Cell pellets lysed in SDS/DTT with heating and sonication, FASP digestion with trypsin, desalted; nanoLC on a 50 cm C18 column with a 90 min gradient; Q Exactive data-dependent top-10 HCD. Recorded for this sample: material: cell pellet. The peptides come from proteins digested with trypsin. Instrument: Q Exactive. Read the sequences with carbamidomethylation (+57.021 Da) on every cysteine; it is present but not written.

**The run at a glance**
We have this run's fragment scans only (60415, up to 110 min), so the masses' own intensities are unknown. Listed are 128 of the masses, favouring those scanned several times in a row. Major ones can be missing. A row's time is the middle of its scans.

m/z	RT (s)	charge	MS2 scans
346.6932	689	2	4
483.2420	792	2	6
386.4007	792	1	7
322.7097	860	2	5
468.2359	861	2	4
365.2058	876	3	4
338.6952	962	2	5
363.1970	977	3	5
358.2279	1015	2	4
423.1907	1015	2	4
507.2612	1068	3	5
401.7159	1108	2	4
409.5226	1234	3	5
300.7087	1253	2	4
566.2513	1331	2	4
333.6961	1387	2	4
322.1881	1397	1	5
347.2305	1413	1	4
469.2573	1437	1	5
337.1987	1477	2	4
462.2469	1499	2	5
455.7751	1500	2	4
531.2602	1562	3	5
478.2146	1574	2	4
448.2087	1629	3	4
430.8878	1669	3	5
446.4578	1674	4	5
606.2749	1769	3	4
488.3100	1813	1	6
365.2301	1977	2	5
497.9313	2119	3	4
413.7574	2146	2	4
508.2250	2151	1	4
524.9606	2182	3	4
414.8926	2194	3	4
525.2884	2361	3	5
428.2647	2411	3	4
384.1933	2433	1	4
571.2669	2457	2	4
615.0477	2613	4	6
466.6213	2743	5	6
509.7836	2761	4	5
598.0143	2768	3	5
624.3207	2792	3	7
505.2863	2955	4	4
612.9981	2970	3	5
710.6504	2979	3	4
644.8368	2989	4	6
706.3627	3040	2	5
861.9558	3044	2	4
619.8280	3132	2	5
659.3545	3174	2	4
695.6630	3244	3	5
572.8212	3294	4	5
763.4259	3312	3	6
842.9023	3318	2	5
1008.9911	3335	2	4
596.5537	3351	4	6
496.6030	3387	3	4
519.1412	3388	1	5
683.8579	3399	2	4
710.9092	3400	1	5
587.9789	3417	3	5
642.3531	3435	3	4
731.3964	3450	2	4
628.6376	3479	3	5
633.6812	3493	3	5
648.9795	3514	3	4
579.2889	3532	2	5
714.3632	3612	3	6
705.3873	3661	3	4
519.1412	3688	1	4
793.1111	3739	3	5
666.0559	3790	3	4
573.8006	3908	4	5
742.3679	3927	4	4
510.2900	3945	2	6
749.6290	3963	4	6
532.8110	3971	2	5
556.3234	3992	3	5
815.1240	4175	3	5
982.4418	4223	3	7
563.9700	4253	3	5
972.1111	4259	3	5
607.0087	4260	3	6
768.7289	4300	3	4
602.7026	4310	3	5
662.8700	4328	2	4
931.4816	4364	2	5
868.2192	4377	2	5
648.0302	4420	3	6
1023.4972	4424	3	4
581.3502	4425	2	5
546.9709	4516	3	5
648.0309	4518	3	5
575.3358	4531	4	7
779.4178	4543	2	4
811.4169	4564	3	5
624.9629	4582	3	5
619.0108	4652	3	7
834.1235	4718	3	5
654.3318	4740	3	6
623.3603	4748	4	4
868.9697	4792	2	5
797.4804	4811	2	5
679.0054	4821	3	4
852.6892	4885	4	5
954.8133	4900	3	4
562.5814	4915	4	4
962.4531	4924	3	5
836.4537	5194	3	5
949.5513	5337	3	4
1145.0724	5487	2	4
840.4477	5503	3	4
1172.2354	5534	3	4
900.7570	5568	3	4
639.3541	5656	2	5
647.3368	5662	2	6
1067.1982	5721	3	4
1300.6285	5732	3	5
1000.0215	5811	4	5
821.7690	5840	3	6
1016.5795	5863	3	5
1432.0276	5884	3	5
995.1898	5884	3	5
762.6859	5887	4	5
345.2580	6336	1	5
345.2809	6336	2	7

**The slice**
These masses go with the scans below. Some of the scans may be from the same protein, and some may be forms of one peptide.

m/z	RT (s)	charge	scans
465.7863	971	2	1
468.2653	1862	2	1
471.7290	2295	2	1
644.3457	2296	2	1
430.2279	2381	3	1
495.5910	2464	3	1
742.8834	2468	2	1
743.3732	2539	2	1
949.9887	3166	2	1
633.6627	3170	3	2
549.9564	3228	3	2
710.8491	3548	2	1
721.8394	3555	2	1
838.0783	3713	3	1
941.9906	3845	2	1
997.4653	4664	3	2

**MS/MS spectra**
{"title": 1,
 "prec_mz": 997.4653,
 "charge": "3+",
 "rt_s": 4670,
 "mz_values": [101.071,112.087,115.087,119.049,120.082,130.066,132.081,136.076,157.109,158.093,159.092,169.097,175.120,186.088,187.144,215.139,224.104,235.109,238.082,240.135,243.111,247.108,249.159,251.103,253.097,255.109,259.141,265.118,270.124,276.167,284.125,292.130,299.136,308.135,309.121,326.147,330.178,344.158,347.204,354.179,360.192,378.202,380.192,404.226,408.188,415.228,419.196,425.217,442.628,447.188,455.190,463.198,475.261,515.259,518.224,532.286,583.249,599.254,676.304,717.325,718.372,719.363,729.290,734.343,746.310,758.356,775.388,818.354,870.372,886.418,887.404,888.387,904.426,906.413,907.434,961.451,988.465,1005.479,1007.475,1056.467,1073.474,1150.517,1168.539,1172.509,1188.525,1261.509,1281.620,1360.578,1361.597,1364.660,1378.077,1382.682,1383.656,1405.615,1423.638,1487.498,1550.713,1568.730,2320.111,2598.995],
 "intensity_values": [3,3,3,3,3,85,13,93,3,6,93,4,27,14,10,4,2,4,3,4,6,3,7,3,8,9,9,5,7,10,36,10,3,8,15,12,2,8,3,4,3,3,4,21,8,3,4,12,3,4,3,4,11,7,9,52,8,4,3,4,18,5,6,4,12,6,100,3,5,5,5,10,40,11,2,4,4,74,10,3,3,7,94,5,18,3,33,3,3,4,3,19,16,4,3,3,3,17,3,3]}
Ranking:
1. ANGTVYQGNPADYAWTLYTEGWGAGATR [high, 99%]
Assignments: imm. Q at 101.071; imm. R-NH3 at 112.087; imm. Y at 136.076; y1-H2O at 157.109; a2 at 158.093; imm. W at 159.092; int(PA) at 169.097; y1 at 175.120; b2 at 186.088; int(TL-CO) at 187.144; int(TL) at 215.139; int(YA) at 235.109; b3 at 243.111; int(YT-H2O) at 247.108; y2-NH3 at 259.141; int(YT) at 265.118; y2 at 276.167; int(PAD) at 284.125; int(YQ) at 292.130; b4-H2O at 326.147; y3-NH3 at 330.178; b4 at 344.158; y3 at 347.204; int(TLY-H2O) at 360.192; int(TLY) at 378.202; y4 at 404.226; b5-H2O at 425.217; int(PADY) at 447.188; int(YQGN) at 463.198; y5 at 475.261; y6-NH3 at 515.259; int(PADYA) at 518.224; y6 at 532.286; b7-NH3 at 717.325; y7 at 718.372; b7 at 734.343; y8-NH3 at 758.356; y8 at 775.388; y9-H2O at 886.418; b9-H2O at 887.404; b9-NH3 at 888.387; y9 at 904.426; y10-NH3 at 988.465; y10 at 1005.479; b11-NH3 at 1056.467; y11-H2O at 1150.517; y11 at 1168.539; b12 at 1188.525; y12 at 1281.620; y13-H2O at 1364.660; y13 at 1382.682; b14-NH3 at 1405.615; y14 at 1568.730

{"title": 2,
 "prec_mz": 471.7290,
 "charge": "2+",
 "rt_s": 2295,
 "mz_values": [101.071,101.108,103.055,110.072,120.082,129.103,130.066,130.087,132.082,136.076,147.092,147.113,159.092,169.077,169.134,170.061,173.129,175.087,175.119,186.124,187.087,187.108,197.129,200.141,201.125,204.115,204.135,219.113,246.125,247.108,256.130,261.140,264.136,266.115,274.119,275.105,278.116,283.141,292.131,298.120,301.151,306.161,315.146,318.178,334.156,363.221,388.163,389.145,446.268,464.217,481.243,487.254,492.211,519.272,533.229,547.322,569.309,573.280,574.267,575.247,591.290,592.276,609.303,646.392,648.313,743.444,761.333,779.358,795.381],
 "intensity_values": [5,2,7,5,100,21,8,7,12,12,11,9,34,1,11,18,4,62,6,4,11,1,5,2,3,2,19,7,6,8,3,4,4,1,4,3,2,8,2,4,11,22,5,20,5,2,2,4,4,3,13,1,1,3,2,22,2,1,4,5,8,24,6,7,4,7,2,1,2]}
Ranking:
1. FWQYNGK [high, 99%]
Assignments: imm. Q at 101.071; imm. K at 101.108; imm. F at 120.082; y1-H2O at 129.103; y1-NH3 at 130.087; imm. Y at 136.076; y1 at 147.113; imm. W at 159.092; y2-H2O at 186.124; y2-NH3 at 187.108; y2 at 204.135; int(QY-CO) at 264.136; int(YN) at 278.116; int(QY) at 292.131; y3-NH3 at 301.151; a2 at 306.161; int(WQ) at 315.146; y3 at 318.178; b2 at 334.156; y4-NH3 at 464.217; y4 at 481.243; y5-NH3 at 592.276; y5 at 609.303; y6 at 795.381

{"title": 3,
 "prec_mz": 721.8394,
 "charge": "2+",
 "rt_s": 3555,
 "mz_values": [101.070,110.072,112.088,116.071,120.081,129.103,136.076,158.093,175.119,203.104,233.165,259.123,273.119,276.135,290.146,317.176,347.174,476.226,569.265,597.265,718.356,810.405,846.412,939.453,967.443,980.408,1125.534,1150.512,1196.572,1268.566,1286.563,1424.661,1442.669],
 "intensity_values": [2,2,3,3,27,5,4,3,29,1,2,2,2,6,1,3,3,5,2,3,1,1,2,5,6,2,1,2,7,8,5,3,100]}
Ranking:
1. AGFAVEQLEWDR with a sodium ion in place of a proton (+21.982 Da) (unlocalised) [fairly high, 90%]
Assignments: a2 at 101.070; imm. R-NH3 at 112.088; imm. F at 120.081; y1-NH3 at 158.093; y1 at 175.119; y2-NH3 at 273.119; b3 at 276.135; y2 at 290.146; b4 at 347.174; y3 at 476.226; b6 at 597.265; y5 at 718.356; y6 at 846.412; a9 at 939.453; b9 at 967.443; y7-NH3 at 980.408; y9-NH3 at 1150.512; b11 at 1268.566; p at 1442.669

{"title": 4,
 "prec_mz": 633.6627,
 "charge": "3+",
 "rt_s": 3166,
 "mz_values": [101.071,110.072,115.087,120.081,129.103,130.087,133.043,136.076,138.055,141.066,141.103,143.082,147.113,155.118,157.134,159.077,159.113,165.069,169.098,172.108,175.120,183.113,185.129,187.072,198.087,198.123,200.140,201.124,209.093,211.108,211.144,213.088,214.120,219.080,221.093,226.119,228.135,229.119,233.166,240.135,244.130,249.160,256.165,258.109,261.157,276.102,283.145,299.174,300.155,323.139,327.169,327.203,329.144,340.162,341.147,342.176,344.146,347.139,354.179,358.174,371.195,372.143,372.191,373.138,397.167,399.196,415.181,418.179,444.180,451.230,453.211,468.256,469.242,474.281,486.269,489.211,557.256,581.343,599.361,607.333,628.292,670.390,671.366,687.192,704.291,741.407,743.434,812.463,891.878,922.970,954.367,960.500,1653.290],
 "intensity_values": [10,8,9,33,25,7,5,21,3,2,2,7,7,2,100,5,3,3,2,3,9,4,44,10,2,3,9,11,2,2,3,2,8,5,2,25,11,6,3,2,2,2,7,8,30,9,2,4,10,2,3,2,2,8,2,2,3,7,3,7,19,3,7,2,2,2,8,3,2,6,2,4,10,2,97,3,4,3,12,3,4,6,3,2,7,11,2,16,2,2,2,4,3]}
Ranking:
1. AIADIDAAM[Oxidation]QAAAALPQNK [high, 99%]
Assignments: imm. Q at 101.071; int(AA-CO) at 115.087; y1-H2O at 129.103; y1-NH3 at 130.087; int(AA) at 143.082; y1 at 147.113; a2 at 157.134; int(AD-CO) at 159.077; b2 at 185.129; int(AD) at 187.072; int(PQ-CO) at 198.123; int(DI-CO) at 201.124; int(LP) at 211.144; int(AAA) at 214.120; int(AM[Oxidation]) at 219.080; int(PQ) at 226.119; int(DI) at 229.119; y2-NH3 at 244.130; b3 at 256.165; int(DAA) at 258.109; y2 at 261.157; int(M[Oxidation]Q) at 276.102; int(IAD) at 300.155; int(AAAL) at 327.203; int(PQN) at 340.162; int(QAAA) at 342.176; int(DID) at 344.146; int(AM[Oxidation]Q) at 347.139; b4 at 371.195; y3-NH3 at 372.191; int(ADID) at 415.181; int(AAM[Oxidation]Q) at 418.179; y4-H2O at 468.256; y4-NH3 at 469.242; y4 at 486.269; y6 at 670.390; y8 at 812.463

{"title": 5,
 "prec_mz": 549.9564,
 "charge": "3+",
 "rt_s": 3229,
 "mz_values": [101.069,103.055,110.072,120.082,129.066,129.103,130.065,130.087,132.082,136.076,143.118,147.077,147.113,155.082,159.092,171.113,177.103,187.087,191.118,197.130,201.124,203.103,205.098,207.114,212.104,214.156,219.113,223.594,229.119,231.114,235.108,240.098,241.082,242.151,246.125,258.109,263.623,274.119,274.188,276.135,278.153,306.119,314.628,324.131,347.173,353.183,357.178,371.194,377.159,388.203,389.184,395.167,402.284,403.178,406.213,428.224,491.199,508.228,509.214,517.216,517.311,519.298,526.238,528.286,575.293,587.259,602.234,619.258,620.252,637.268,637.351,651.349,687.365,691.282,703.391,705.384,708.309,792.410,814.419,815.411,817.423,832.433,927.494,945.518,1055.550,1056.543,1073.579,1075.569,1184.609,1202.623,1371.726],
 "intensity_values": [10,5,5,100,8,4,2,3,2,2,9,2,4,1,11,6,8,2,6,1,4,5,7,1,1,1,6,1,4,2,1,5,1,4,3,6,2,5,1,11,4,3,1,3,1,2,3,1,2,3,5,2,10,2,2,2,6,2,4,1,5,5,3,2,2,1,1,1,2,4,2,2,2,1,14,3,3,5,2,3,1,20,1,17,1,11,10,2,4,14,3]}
Ranking:
1. AGFAVEQLEWDRVK [high, 99%]
Assignments: a2 at 101.069; imm. F at 120.082; b2 at 129.066; y1-H2O at 129.103; y1-NH3 at 130.087; int(AV-CO) at 143.118; y1 at 147.113; imm. W at 159.092; int(AV) at 171.113; int(GF-CO) at 177.103; int(FA-CO) at 191.118; int(VE-CO) at 201.124; int(GF) at 205.098; int(QL-CO) at 214.156; int(FA) at 219.113; int(VE) at 229.119; int(EQ-H2O) at 240.098; int(QL) at 242.151; int(EQ) at 258.109; b3 at 276.135; b4 at 347.173; int(EQL-H2O) at 353.183; int(VEQ) at 357.178; int(EQL) at 371.194; y3 at 402.284; y4 at 517.311; y8-H2O++ at 528.286; int(EWDR) at 587.259; y10++ at 651.349; y5 at 703.391; y6-H2O at 814.419; y6-NH3 at 815.411; y6 at 832.433; y7 at 945.518; y8-NH3 at 1056.543; y8 at 1073.579; y9-H2O at 1184.609; y9 at 1202.623
Apparently also in the isolation window: EGHANQAFSWLQMK [z=3] - y2 at 278.153; b3 at 324.131; b4 at 395.167; y3 at 406.213; b5 at 509.214; y4 at 519.298; b6 at 637.268; b7 at 708.309; y6 at 792.410

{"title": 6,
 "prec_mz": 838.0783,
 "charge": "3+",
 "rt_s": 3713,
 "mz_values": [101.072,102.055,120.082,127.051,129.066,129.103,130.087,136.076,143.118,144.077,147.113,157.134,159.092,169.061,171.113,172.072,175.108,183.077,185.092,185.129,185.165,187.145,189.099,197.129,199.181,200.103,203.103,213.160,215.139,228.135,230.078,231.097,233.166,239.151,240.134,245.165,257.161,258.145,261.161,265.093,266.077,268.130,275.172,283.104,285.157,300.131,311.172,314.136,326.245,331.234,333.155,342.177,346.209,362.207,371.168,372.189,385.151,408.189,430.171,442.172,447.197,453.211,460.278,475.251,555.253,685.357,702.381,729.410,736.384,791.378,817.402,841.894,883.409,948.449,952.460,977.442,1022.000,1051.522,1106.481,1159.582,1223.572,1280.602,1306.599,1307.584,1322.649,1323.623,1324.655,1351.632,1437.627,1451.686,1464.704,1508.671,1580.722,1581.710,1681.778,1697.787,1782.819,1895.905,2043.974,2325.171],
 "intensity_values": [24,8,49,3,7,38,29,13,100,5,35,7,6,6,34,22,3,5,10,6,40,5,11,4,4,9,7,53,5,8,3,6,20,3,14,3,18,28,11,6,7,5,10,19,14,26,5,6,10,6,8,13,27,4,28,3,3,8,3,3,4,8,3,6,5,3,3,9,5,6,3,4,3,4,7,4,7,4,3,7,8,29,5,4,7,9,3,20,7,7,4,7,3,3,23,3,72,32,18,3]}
Ranking:
1. GLNGQFLTTEEYWRDNLEAQK [high, 99%]
Assignments: imm. Q at 101.072; imm. E at 102.055; imm. F at 120.082; y1-H2O at 129.103; y1-NH3 at 130.087; imm. Y at 136.076; a2 at 143.118; int(NG-CO) at 144.077; y1 at 147.113; imm. W at 159.092; b2 at 171.113; int(NG) at 172.072; int(TT-CO) at 175.108; int(TT-H2O) at 185.092; int(LT-CO) at 187.145; int(LT-H2O) at 197.129; int(AQ) at 200.103; int(TT) at 203.103; int(LT) at 215.139; int(LN) at 228.135; int(DN) at 230.078; int(TE) at 231.097; int(FL-CO) at 233.166; a3 at 257.161; y2-NH3 at 258.145; int(FL) at 261.161; b3-NH3 at 268.130; y2 at 275.172; b3 at 285.157; int(NGQ) at 300.131; int(GQF) at 333.155; b4 at 342.177; y3 at 346.209; int(FLT) at 362.207; int(NGQF) at 447.197; b5-NH3 at 453.211; y4 at 475.251; y6-NH3 at 685.357; y6 at 702.381; y7 at 817.402; y14-NH3++ at 883.409; y15++ at 948.449; y16++ at 1022.000; y9 at 1159.582; y10 at 1322.649; y11 at 1451.686; y12 at 1580.722; y13 at 1681.778; y14 at 1782.819; y15 at 1895.905
Apparently also in the isolation window: VIIAGGDVDTFEEAIK [z=2] - b2 at 213.160; b3 at 326.245; y3 at 331.234; y4 at 460.278; y6 at 736.384; y8 at 952.460; y11 at 1223.572; y12 at 1280.602; y13 at 1351.632

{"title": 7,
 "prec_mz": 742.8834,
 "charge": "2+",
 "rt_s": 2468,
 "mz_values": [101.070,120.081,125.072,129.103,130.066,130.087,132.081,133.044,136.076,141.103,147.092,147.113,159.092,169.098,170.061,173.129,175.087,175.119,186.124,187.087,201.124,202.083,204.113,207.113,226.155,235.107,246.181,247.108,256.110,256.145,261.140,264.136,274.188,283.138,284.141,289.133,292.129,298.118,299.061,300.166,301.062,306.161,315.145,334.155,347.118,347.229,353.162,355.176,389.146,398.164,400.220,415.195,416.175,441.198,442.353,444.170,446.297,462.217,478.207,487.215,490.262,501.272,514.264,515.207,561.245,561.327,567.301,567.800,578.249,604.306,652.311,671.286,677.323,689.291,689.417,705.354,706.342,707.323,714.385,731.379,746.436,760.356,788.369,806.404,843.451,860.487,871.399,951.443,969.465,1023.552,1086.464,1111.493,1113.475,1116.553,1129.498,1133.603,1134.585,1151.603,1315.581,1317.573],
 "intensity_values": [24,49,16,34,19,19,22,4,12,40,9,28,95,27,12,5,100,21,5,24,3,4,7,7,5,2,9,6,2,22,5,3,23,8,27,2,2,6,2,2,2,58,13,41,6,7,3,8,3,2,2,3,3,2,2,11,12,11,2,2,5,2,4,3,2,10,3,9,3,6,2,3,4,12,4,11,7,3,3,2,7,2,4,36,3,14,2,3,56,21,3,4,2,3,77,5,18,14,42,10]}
Against scan 2, this peptide measures about 542.31 Da heavier. The peaks in common include scan 2's b2 and y1. Moved by the same mass: scan 2's y2 to 746.436 (y7 here), y3 to 860.487 (y8 here), y4 to 1023.552 (y9 here), y5 to 1151.603 (y10 here).
Ranking:
1. FWQYNGKDVTVK [high, 99%]
Assignments: imm. Q at 101.070; imm. F at 120.081; y1-H2O at 129.103; y1-NH3 at 130.087; imm. Y at 136.076; y1 at 147.113; imm. W at 159.092; y2 at 246.181; int(NGK) at 300.166; a2 at 306.161; b2 at 334.155; y3 at 347.229; int(GKDV) at 400.220; int(NGKD) at 415.195; y4 at 446.297; b3 at 462.217; int(WQY) at 478.207; y5 at 561.327; y10-H2O++ at 567.301; y10-NH3++ at 567.800; y6 at 689.417; y7 at 746.436; y8-NH3 at 843.451; y8 at 860.487; y9 at 1023.552; y10-H2O at 1133.603; y10-NH3 at 1134.585; y10 at 1151.603

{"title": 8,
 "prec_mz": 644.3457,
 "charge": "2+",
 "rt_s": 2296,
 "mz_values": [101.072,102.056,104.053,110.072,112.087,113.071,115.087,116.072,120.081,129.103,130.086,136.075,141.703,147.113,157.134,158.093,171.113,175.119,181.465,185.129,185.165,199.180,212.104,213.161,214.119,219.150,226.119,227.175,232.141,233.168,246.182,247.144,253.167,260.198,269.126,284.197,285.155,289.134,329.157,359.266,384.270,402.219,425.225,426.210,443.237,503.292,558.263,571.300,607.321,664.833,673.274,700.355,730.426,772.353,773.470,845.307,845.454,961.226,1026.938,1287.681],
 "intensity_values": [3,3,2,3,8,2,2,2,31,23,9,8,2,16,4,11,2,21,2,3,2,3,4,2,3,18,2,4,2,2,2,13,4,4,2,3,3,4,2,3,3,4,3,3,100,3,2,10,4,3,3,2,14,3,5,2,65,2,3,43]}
Ranking:
1. FVIRVDDPNGR [high, 99%]
Assignments: imm. R-NH3 at 112.087; imm. F at 120.081; y1-NH3 at 158.093; y1 at 175.119; int(VI-CO) at 185.165; int(PN) at 212.104; int(VI) at 213.161; a2 at 219.150; y2 at 232.141; b2 at 247.144; int(PNG) at 269.126; y3-NH3 at 329.157; y4-H2O at 425.225; y4-NH3 at 426.210; y4 at 443.237; y5 at 558.263; b6 at 730.426; y7 at 772.353; b7 at 845.454; p at 1287.681

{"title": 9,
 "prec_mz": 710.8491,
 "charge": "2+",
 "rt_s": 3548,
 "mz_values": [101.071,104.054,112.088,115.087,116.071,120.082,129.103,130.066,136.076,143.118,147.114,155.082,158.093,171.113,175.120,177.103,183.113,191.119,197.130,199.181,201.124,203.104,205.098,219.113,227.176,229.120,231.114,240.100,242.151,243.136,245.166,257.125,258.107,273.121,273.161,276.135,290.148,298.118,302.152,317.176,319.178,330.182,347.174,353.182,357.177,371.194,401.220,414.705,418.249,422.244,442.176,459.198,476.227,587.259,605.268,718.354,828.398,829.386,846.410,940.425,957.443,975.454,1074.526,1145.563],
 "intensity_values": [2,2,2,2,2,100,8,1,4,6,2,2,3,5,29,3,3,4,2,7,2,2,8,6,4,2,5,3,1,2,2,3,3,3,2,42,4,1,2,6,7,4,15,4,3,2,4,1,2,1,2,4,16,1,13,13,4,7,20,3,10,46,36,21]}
Compared with scan 3, this peptide measures about 21.98 Da lighter. Shared peaks include that scan's b3, b4, y1, y2, y3, y5 and y6.
Ranking:
1. AGFAVEQLEWDR [high, 99%]
Assignments: a2 at 101.071; imm. R-NH3 at 112.088; imm. F at 120.082; int(AV-CO) at 143.118; y1-NH3 at 158.093; int(AV) at 171.113; y1 at 175.120; int(GF-CO) at 177.103; int(FA-CO) at 191.119; int(VE-CO) at 201.124; int(GF) at 205.098; int(FA) at 219.113; int(VE) at 229.120; int(EQ-H2O) at 240.100; int(QL) at 242.151; int(LE) at 243.136; int(EQ) at 258.107; y2-NH3 at 273.121; b3 at 276.135; y2 at 290.148; a4 at 319.178; b4 at 347.174; int(EQL-H2O) at 353.182; int(VEQ) at 357.177; int(EQL) at 371.194; y6-H2O++ at 414.705; y3-NH3 at 459.198; y3 at 476.227; y4-H2O at 587.259; y4 at 605.268; y5 at 718.354; y6-H2O at 828.398; y6-NH3 at 829.386; y6 at 846.410; y7-H2O at 957.443; y7 at 975.454; y8 at 1074.526; y9 at 1145.563

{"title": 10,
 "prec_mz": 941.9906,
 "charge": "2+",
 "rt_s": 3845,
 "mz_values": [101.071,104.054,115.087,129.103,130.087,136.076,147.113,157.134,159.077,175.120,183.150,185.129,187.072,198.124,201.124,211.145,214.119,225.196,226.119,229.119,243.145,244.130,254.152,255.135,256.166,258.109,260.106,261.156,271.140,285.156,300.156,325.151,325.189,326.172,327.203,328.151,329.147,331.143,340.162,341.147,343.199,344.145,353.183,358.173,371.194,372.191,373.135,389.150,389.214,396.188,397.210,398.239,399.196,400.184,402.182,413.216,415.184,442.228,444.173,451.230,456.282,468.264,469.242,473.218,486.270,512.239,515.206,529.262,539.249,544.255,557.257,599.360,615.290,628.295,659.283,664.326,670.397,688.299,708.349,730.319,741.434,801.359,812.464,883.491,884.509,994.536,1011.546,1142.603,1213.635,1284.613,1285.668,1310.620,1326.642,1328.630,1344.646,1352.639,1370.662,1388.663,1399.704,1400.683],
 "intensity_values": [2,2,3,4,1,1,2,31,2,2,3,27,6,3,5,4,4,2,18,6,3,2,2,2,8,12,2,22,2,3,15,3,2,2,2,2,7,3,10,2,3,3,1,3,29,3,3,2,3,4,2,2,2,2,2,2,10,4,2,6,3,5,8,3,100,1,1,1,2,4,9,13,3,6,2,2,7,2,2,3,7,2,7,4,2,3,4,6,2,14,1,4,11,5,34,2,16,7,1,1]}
Relative to scan 4, the neutral mass is about 16.00 Da lighter. The peaks in common include scan 4's b2, b3, b4, y1, y2, y4, y6 and y8.
Ranking:
1. AIADIDAAMQAAAALPQNK [high, 99%]
Assignments: imm. Q at 101.071; imm. M at 104.054; y1-H2O at 129.103; y1-NH3 at 130.087; y1 at 147.113; a2 at 157.134; int(AD-CO) at 159.077; int(LP-CO) at 183.150; b2 at 185.129; int(AD) at 187.072; int(PQ-CO) at 198.124; int(DI-CO) at 201.124; int(LP) at 211.145; int(AAA) at 214.119; int(PQ) at 226.119; int(DI) at 229.119; y2-H2O at 243.145; y2-NH3 at 244.130; b3 at 256.166; int(DAA) at 258.109; int(MQ) at 260.106; y2 at 261.156; int(QAA) at 271.140; int(AAAA) at 285.156; int(IAD) at 300.156; int(AAAL) at 327.203; int(AMQ) at 331.143; int(PQN) at 340.162; a4 at 343.199; int(DID) at 344.145; b4-H2O at 353.183; b4 at 371.194; y3-NH3 at 372.191; int(DAAM) at 389.150; y3 at 389.214; int(AAMQ) at 402.182; int(ADID) at 415.184; y4-NH3 at 469.242; y4 at 486.270; y5 at 599.360; y6 at 670.397; y7 at 741.434; y8 at 812.464; y9 at 883.491; y10-NH3 at 994.536; y10 at 1011.546; y11 at 1142.603; y12 at 1213.635; b14 at 1284.613; y14 at 1399.704

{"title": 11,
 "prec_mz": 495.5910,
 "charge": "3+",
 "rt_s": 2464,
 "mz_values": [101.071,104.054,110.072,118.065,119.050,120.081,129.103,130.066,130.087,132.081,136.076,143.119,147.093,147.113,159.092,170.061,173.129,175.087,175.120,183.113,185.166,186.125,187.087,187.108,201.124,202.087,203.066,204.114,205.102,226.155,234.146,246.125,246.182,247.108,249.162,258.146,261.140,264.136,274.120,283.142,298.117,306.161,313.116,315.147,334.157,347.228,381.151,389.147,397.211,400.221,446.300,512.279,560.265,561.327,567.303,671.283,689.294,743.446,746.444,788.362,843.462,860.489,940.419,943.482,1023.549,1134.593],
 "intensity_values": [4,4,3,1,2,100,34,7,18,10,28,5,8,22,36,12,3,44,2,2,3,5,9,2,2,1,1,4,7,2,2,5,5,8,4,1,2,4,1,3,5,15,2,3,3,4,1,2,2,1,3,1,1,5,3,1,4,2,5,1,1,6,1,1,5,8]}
Same neutral mass as scan 7, at another charge and at about the same time. Recurring here: that scan's y1, y2, y3, y4, y5, y7, y8 and y9.
Ranking:
1. FWQYNGKDVTVK [high, 98%]
Assignments: imm. Q at 101.071; imm. F at 120.081; y1-H2O at 129.103; y1-NH3 at 130.087; imm. Y at 136.076; y1 at 147.113; imm. W at 159.092; int(VT-CO) at 173.129; int(VT-H2O) at 183.113; int(GK) at 186.125; int(VT) at 201.124; y2 at 246.182; a2 at 306.161; int(WQ) at 315.147; b2 at 334.157; y3 at 347.228; int(GKDV) at 400.221; y4 at 446.300; y9++ at 512.279; y5 at 561.327; y10-H2O++ at 567.303; y7 at 746.444; y8-NH3 at 843.462; y8 at 860.489; y9 at 1023.549; y10-NH3 at 1134.593

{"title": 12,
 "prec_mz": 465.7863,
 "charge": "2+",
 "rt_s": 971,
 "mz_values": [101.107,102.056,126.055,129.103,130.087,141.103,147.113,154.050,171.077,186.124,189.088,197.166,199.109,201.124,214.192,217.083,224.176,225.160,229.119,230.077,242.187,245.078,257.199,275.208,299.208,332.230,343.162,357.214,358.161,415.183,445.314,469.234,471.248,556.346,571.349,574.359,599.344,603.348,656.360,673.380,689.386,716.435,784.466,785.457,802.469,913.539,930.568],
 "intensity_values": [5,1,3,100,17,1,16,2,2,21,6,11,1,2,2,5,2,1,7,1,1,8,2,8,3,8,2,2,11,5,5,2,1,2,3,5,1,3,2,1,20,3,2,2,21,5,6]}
Ranking:
1. KLDELGKK [high, 99%]
Assignments: a1 at 101.107; imm. E at 102.056; y1-H2O at 129.103; y1-NH3 at 130.087; y1 at 147.113; a2 at 214.192; b2-H2O at 224.176; b2-NH3 at 225.160; b2 at 242.187; y2-H2O at 257.199; y2 at 275.208; int(LGK) at 299.208; y3 at 332.230; b3 at 357.214; int(LDE) at 358.161; int(DELG) at 415.183; y4 at 445.314; b4-NH3 at 469.234; int(LDEL) at 471.248; y5-H2O at 556.346; a5 at 571.349; y5 at 574.359; b5 at 599.344; b6 at 656.360; y6 at 689.386; y7 at 802.469; p at 930.568

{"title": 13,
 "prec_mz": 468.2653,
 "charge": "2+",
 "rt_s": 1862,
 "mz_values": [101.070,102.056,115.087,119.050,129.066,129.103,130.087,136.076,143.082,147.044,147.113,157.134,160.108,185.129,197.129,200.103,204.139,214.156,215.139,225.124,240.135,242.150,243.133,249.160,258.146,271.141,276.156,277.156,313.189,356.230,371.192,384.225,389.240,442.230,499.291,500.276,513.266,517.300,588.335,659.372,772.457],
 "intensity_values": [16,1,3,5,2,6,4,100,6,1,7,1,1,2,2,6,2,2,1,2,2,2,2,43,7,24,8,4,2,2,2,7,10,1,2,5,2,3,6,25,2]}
Ranking:
1. YIAAQLEK [high, 99%]
Assignments: imm. Q at 101.070; imm. E at 102.056; int(AA-CO) at 115.087; y1-H2O at 129.103; y1-NH3 at 130.087; imm. Y at 136.076; int(AA) at 143.082; y1 at 147.113; int(IA-CO) at 157.134; int(IA) at 185.129; int(AQ) at 200.103; int(QL-CO) at 214.156; int(LE-CO) at 215.139; int(LE-H2O) at 225.124; int(QL) at 242.150; int(LE) at 243.133; a2 at 249.160; y2-H2O at 258.146; int(AAQ) at 271.141; y2 at 276.156; b2 at 277.156; int(AQL) at 313.189; int(QLE) at 371.192; int(IAAQ) at 384.225; y3 at 389.240; int(AQLE) at 442.230; y4-H2O at 499.291; y4-NH3 at 500.276; y4 at 517.300; y5 at 588.335; y6 at 659.372; y7 at 772.457

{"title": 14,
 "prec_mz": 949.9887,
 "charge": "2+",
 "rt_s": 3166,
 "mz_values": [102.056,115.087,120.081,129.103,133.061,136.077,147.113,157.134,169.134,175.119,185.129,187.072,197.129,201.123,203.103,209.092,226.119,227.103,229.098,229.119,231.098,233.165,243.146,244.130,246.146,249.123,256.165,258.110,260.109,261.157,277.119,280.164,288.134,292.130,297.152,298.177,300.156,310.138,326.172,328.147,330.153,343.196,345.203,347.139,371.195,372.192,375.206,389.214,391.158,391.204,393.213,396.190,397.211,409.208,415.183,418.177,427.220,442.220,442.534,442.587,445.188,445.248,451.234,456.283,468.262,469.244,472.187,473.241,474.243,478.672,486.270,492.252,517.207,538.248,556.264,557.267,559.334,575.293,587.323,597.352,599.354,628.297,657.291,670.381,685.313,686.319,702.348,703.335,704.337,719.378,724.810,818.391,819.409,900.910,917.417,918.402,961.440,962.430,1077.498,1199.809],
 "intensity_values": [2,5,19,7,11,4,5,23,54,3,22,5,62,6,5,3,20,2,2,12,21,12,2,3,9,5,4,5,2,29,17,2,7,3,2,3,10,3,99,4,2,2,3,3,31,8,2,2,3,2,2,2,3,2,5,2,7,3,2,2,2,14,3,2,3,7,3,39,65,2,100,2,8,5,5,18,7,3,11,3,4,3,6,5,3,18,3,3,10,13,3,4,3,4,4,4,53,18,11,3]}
The same neutral mass as scan 4, at another charge and at about the same time. Recurring here: scan 4's b2, b3, b4, y1, y2, y4 and y6.
Ranking:
1. AIADIDAAM[Oxidation]QAAAALPQNK [high, 99%]
Assignments: y1-H2O at 129.103; y1 at 147.113; a2 at 157.134; b2 at 185.129; y2-H2O at 243.146; y2-NH3 at 244.130; b3 at 256.165; int(DAA) at 258.110; y2 at 261.157; int(IAD) at 300.156; a4 at 343.196; int(AM[Oxidation]Q) at 347.139; b4 at 371.195; y3-NH3 at 372.192; y3 at 389.214; int(ADID) at 415.183; int(AAM[Oxidation]Q) at 418.177; y4-NH3 at 469.244; y4 at 486.270; y5 at 599.354; y6 at 670.381

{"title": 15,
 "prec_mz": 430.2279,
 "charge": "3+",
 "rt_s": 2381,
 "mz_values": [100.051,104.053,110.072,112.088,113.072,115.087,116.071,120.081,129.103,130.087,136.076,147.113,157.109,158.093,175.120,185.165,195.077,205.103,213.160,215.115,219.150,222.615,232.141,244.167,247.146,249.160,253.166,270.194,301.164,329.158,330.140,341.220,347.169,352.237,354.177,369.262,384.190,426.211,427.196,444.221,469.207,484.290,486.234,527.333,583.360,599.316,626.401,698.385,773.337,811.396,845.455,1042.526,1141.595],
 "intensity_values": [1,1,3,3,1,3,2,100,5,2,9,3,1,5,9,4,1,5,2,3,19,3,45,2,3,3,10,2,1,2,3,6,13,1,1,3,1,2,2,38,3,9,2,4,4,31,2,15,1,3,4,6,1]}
Relative to scan 8, the neutral mass is about 0.99 Da heavier. Recurring here: that scan's b2, b7, y1 and y2. Shifted by that mass: scan 8's y4 to 444.221, y7 to 773.337.
Ranking:
1. FVIRVDDPN[Deamidated]GR [high, 99%]
Assignments: imm. R-NH3 at 112.088; imm. F at 120.081; y1-H2O at 157.109; y1-NH3 at 158.093; y1 at 175.120; int(VI-CO) at 185.165; int(VI) at 213.160; y2-NH3 at 215.115; a2 at 219.150; y4++ at 222.615; y2 at 232.141; b2 at 247.146; int(IR) at 270.194; y3-H2O at 329.158; y3-NH3 at 330.140; y3 at 347.169; int(VIR) at 369.262; y4-H2O at 426.211; y4-NH3 at 427.196; y4 at 444.221; int(IRVD) at 484.290; int(RVDD) at 486.234; y7 at 773.337; b7 at 845.455; y9 at 1042.526; y10 at 1141.595

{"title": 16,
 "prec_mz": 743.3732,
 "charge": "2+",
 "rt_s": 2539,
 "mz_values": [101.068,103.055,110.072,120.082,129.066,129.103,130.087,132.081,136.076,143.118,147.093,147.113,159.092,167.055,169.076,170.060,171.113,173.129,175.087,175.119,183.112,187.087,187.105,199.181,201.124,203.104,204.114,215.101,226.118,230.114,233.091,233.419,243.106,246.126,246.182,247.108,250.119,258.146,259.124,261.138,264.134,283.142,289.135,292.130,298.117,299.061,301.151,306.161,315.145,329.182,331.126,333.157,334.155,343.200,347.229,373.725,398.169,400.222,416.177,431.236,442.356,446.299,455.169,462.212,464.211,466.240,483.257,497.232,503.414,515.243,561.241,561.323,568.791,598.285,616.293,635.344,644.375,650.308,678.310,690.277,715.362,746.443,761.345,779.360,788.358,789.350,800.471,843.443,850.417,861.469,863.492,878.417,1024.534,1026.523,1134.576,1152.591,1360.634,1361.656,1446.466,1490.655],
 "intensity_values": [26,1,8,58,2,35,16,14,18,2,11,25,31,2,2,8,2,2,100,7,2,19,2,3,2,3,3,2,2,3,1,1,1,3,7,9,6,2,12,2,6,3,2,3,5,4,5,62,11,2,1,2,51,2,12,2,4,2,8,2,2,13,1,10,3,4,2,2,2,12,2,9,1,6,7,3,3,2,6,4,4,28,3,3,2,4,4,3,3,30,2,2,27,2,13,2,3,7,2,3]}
Compared with scan 7, the neutral mass is about 0.98 Da heavier. Shared peaks include that scan's b2, b3, y1, y2, y3, y4, y5 and y7. Moved by the same mass: scan 7's y8 to 861.469, y9 to 1024.534, y10 to 1152.591.
Ranking:
1. FWQYN[Deamidated]GKDVTVK [high, 99%]
Assignments: imm. F at 120.082; y1-H2O at 129.103; y1-NH3 at 130.087; imm. Y at 136.076; y1 at 147.113; imm. W at 159.092; int(VT-CO) at 173.129; int(VT-H2O) at 183.112; int(VT) at 201.124; int(DV) at 215.101; y2 at 246.182; int(QY-CO) at 264.134; int(QY) at 292.130; int(N[Deamidated]GK) at 301.151; a2 at 306.161; int(WQ) at 315.145; b2 at 334.155; int(KDV) at 343.200; y3 at 347.229; y7++ at 373.725; int(GKDV) at 400.222; int(N[Deamidated]GKD) at 416.177; y8++ at 431.236; y4 at 446.299; b3 at 462.212; int(YN[Deamidated]GK) at 464.211; y5 at 561.323; y7 at 746.443; y8 at 861.469; y9 at 1024.534; y10-H2O at 1134.576; y10 at 1152.591

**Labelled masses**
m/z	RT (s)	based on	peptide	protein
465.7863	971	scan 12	KLDELGKK	Solute-binding protein family 5 domain-containing protein (A0A0B7GZT4)
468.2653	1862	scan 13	YIAAQLEK	Solute-binding protein family 5 domain-containing protein (A0A0B7GZT4)
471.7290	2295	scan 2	FWQYNGK	Solute-binding protein family 5 domain-containing protein (A0A0B7GZT4)
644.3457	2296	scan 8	FVIRVDDPNGR	Solute-binding protein family 5 domain-containing protein (A0A0B7GZT4)
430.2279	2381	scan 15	FVIRVDDPN[Deamidated]GR	Solute-binding protein family 5 domain-containing protein (A0A0B7GZT4)
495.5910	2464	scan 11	FWQYNGKDVTVK	Solute-binding protein family 5 domain-containing protein (A0A0B7GZT4)
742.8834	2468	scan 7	FWQYNGKDVTVK	Solute-binding protein family 5 domain-containing protein (A0A0B7GZT4)
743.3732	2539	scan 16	FWQYN[Deamidated]GKDVTVK	Solute-binding protein family 5 domain-containing protein (A0A0B7GZT4)
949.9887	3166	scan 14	AIADIDAAM[Oxidation]QAAAALPQNK	Solute-binding protein family 5 domain-containing protein (A0A0B7GZT4)
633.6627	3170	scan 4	AIADIDAAM[Oxidation]QAAAALPQNK	Solute-binding protein family 5 domain-containing protein (A0A0B7GZT4)
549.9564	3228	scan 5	AGFAVEQLEWDRVK	Solute-binding protein family 5 domain-containing protein (A0A0B7GZT4)
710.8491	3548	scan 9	AGFAVEQLEWDR	Solute-binding protein family 5 domain-containing protein (A0A0B7GZT4)
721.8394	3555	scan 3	AGFAVEQLEWDR with a sodium ion in place of a proton (+21.982 Da); the site is not settled	Solute-binding protein family 5 domain-containing protein (A0A0B7GZT4)
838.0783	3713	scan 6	GLNGQFLTTEEYWRDNLEAQK	Solute-binding protein family 5 domain-containing protein (A0A0B7GZT4)
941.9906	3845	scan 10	AIADIDAAMQAAAALPQNK	Solute-binding protein family 5 domain-containing protein (A0A0B7GZT4)
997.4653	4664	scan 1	ANGTVYQGNPADYAWTLYTEGWGAGATR	Solute-binding protein family 5 domain-containing protein (A0A0B7GZT4)

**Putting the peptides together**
- Scans 1, 2, 3, 4, 5, 6, 7, 8, 9, 10, 11, 12, 13, 14, 15 and 16: 10 peptides of Solute-binding protein family 5 domain-containing protein (TPHV1_70020, A0A0B7GZT4, Treponema phagedenis). These scans cover residues 187-205, 214-236, 242-291 and 324-352 of its 860 residues.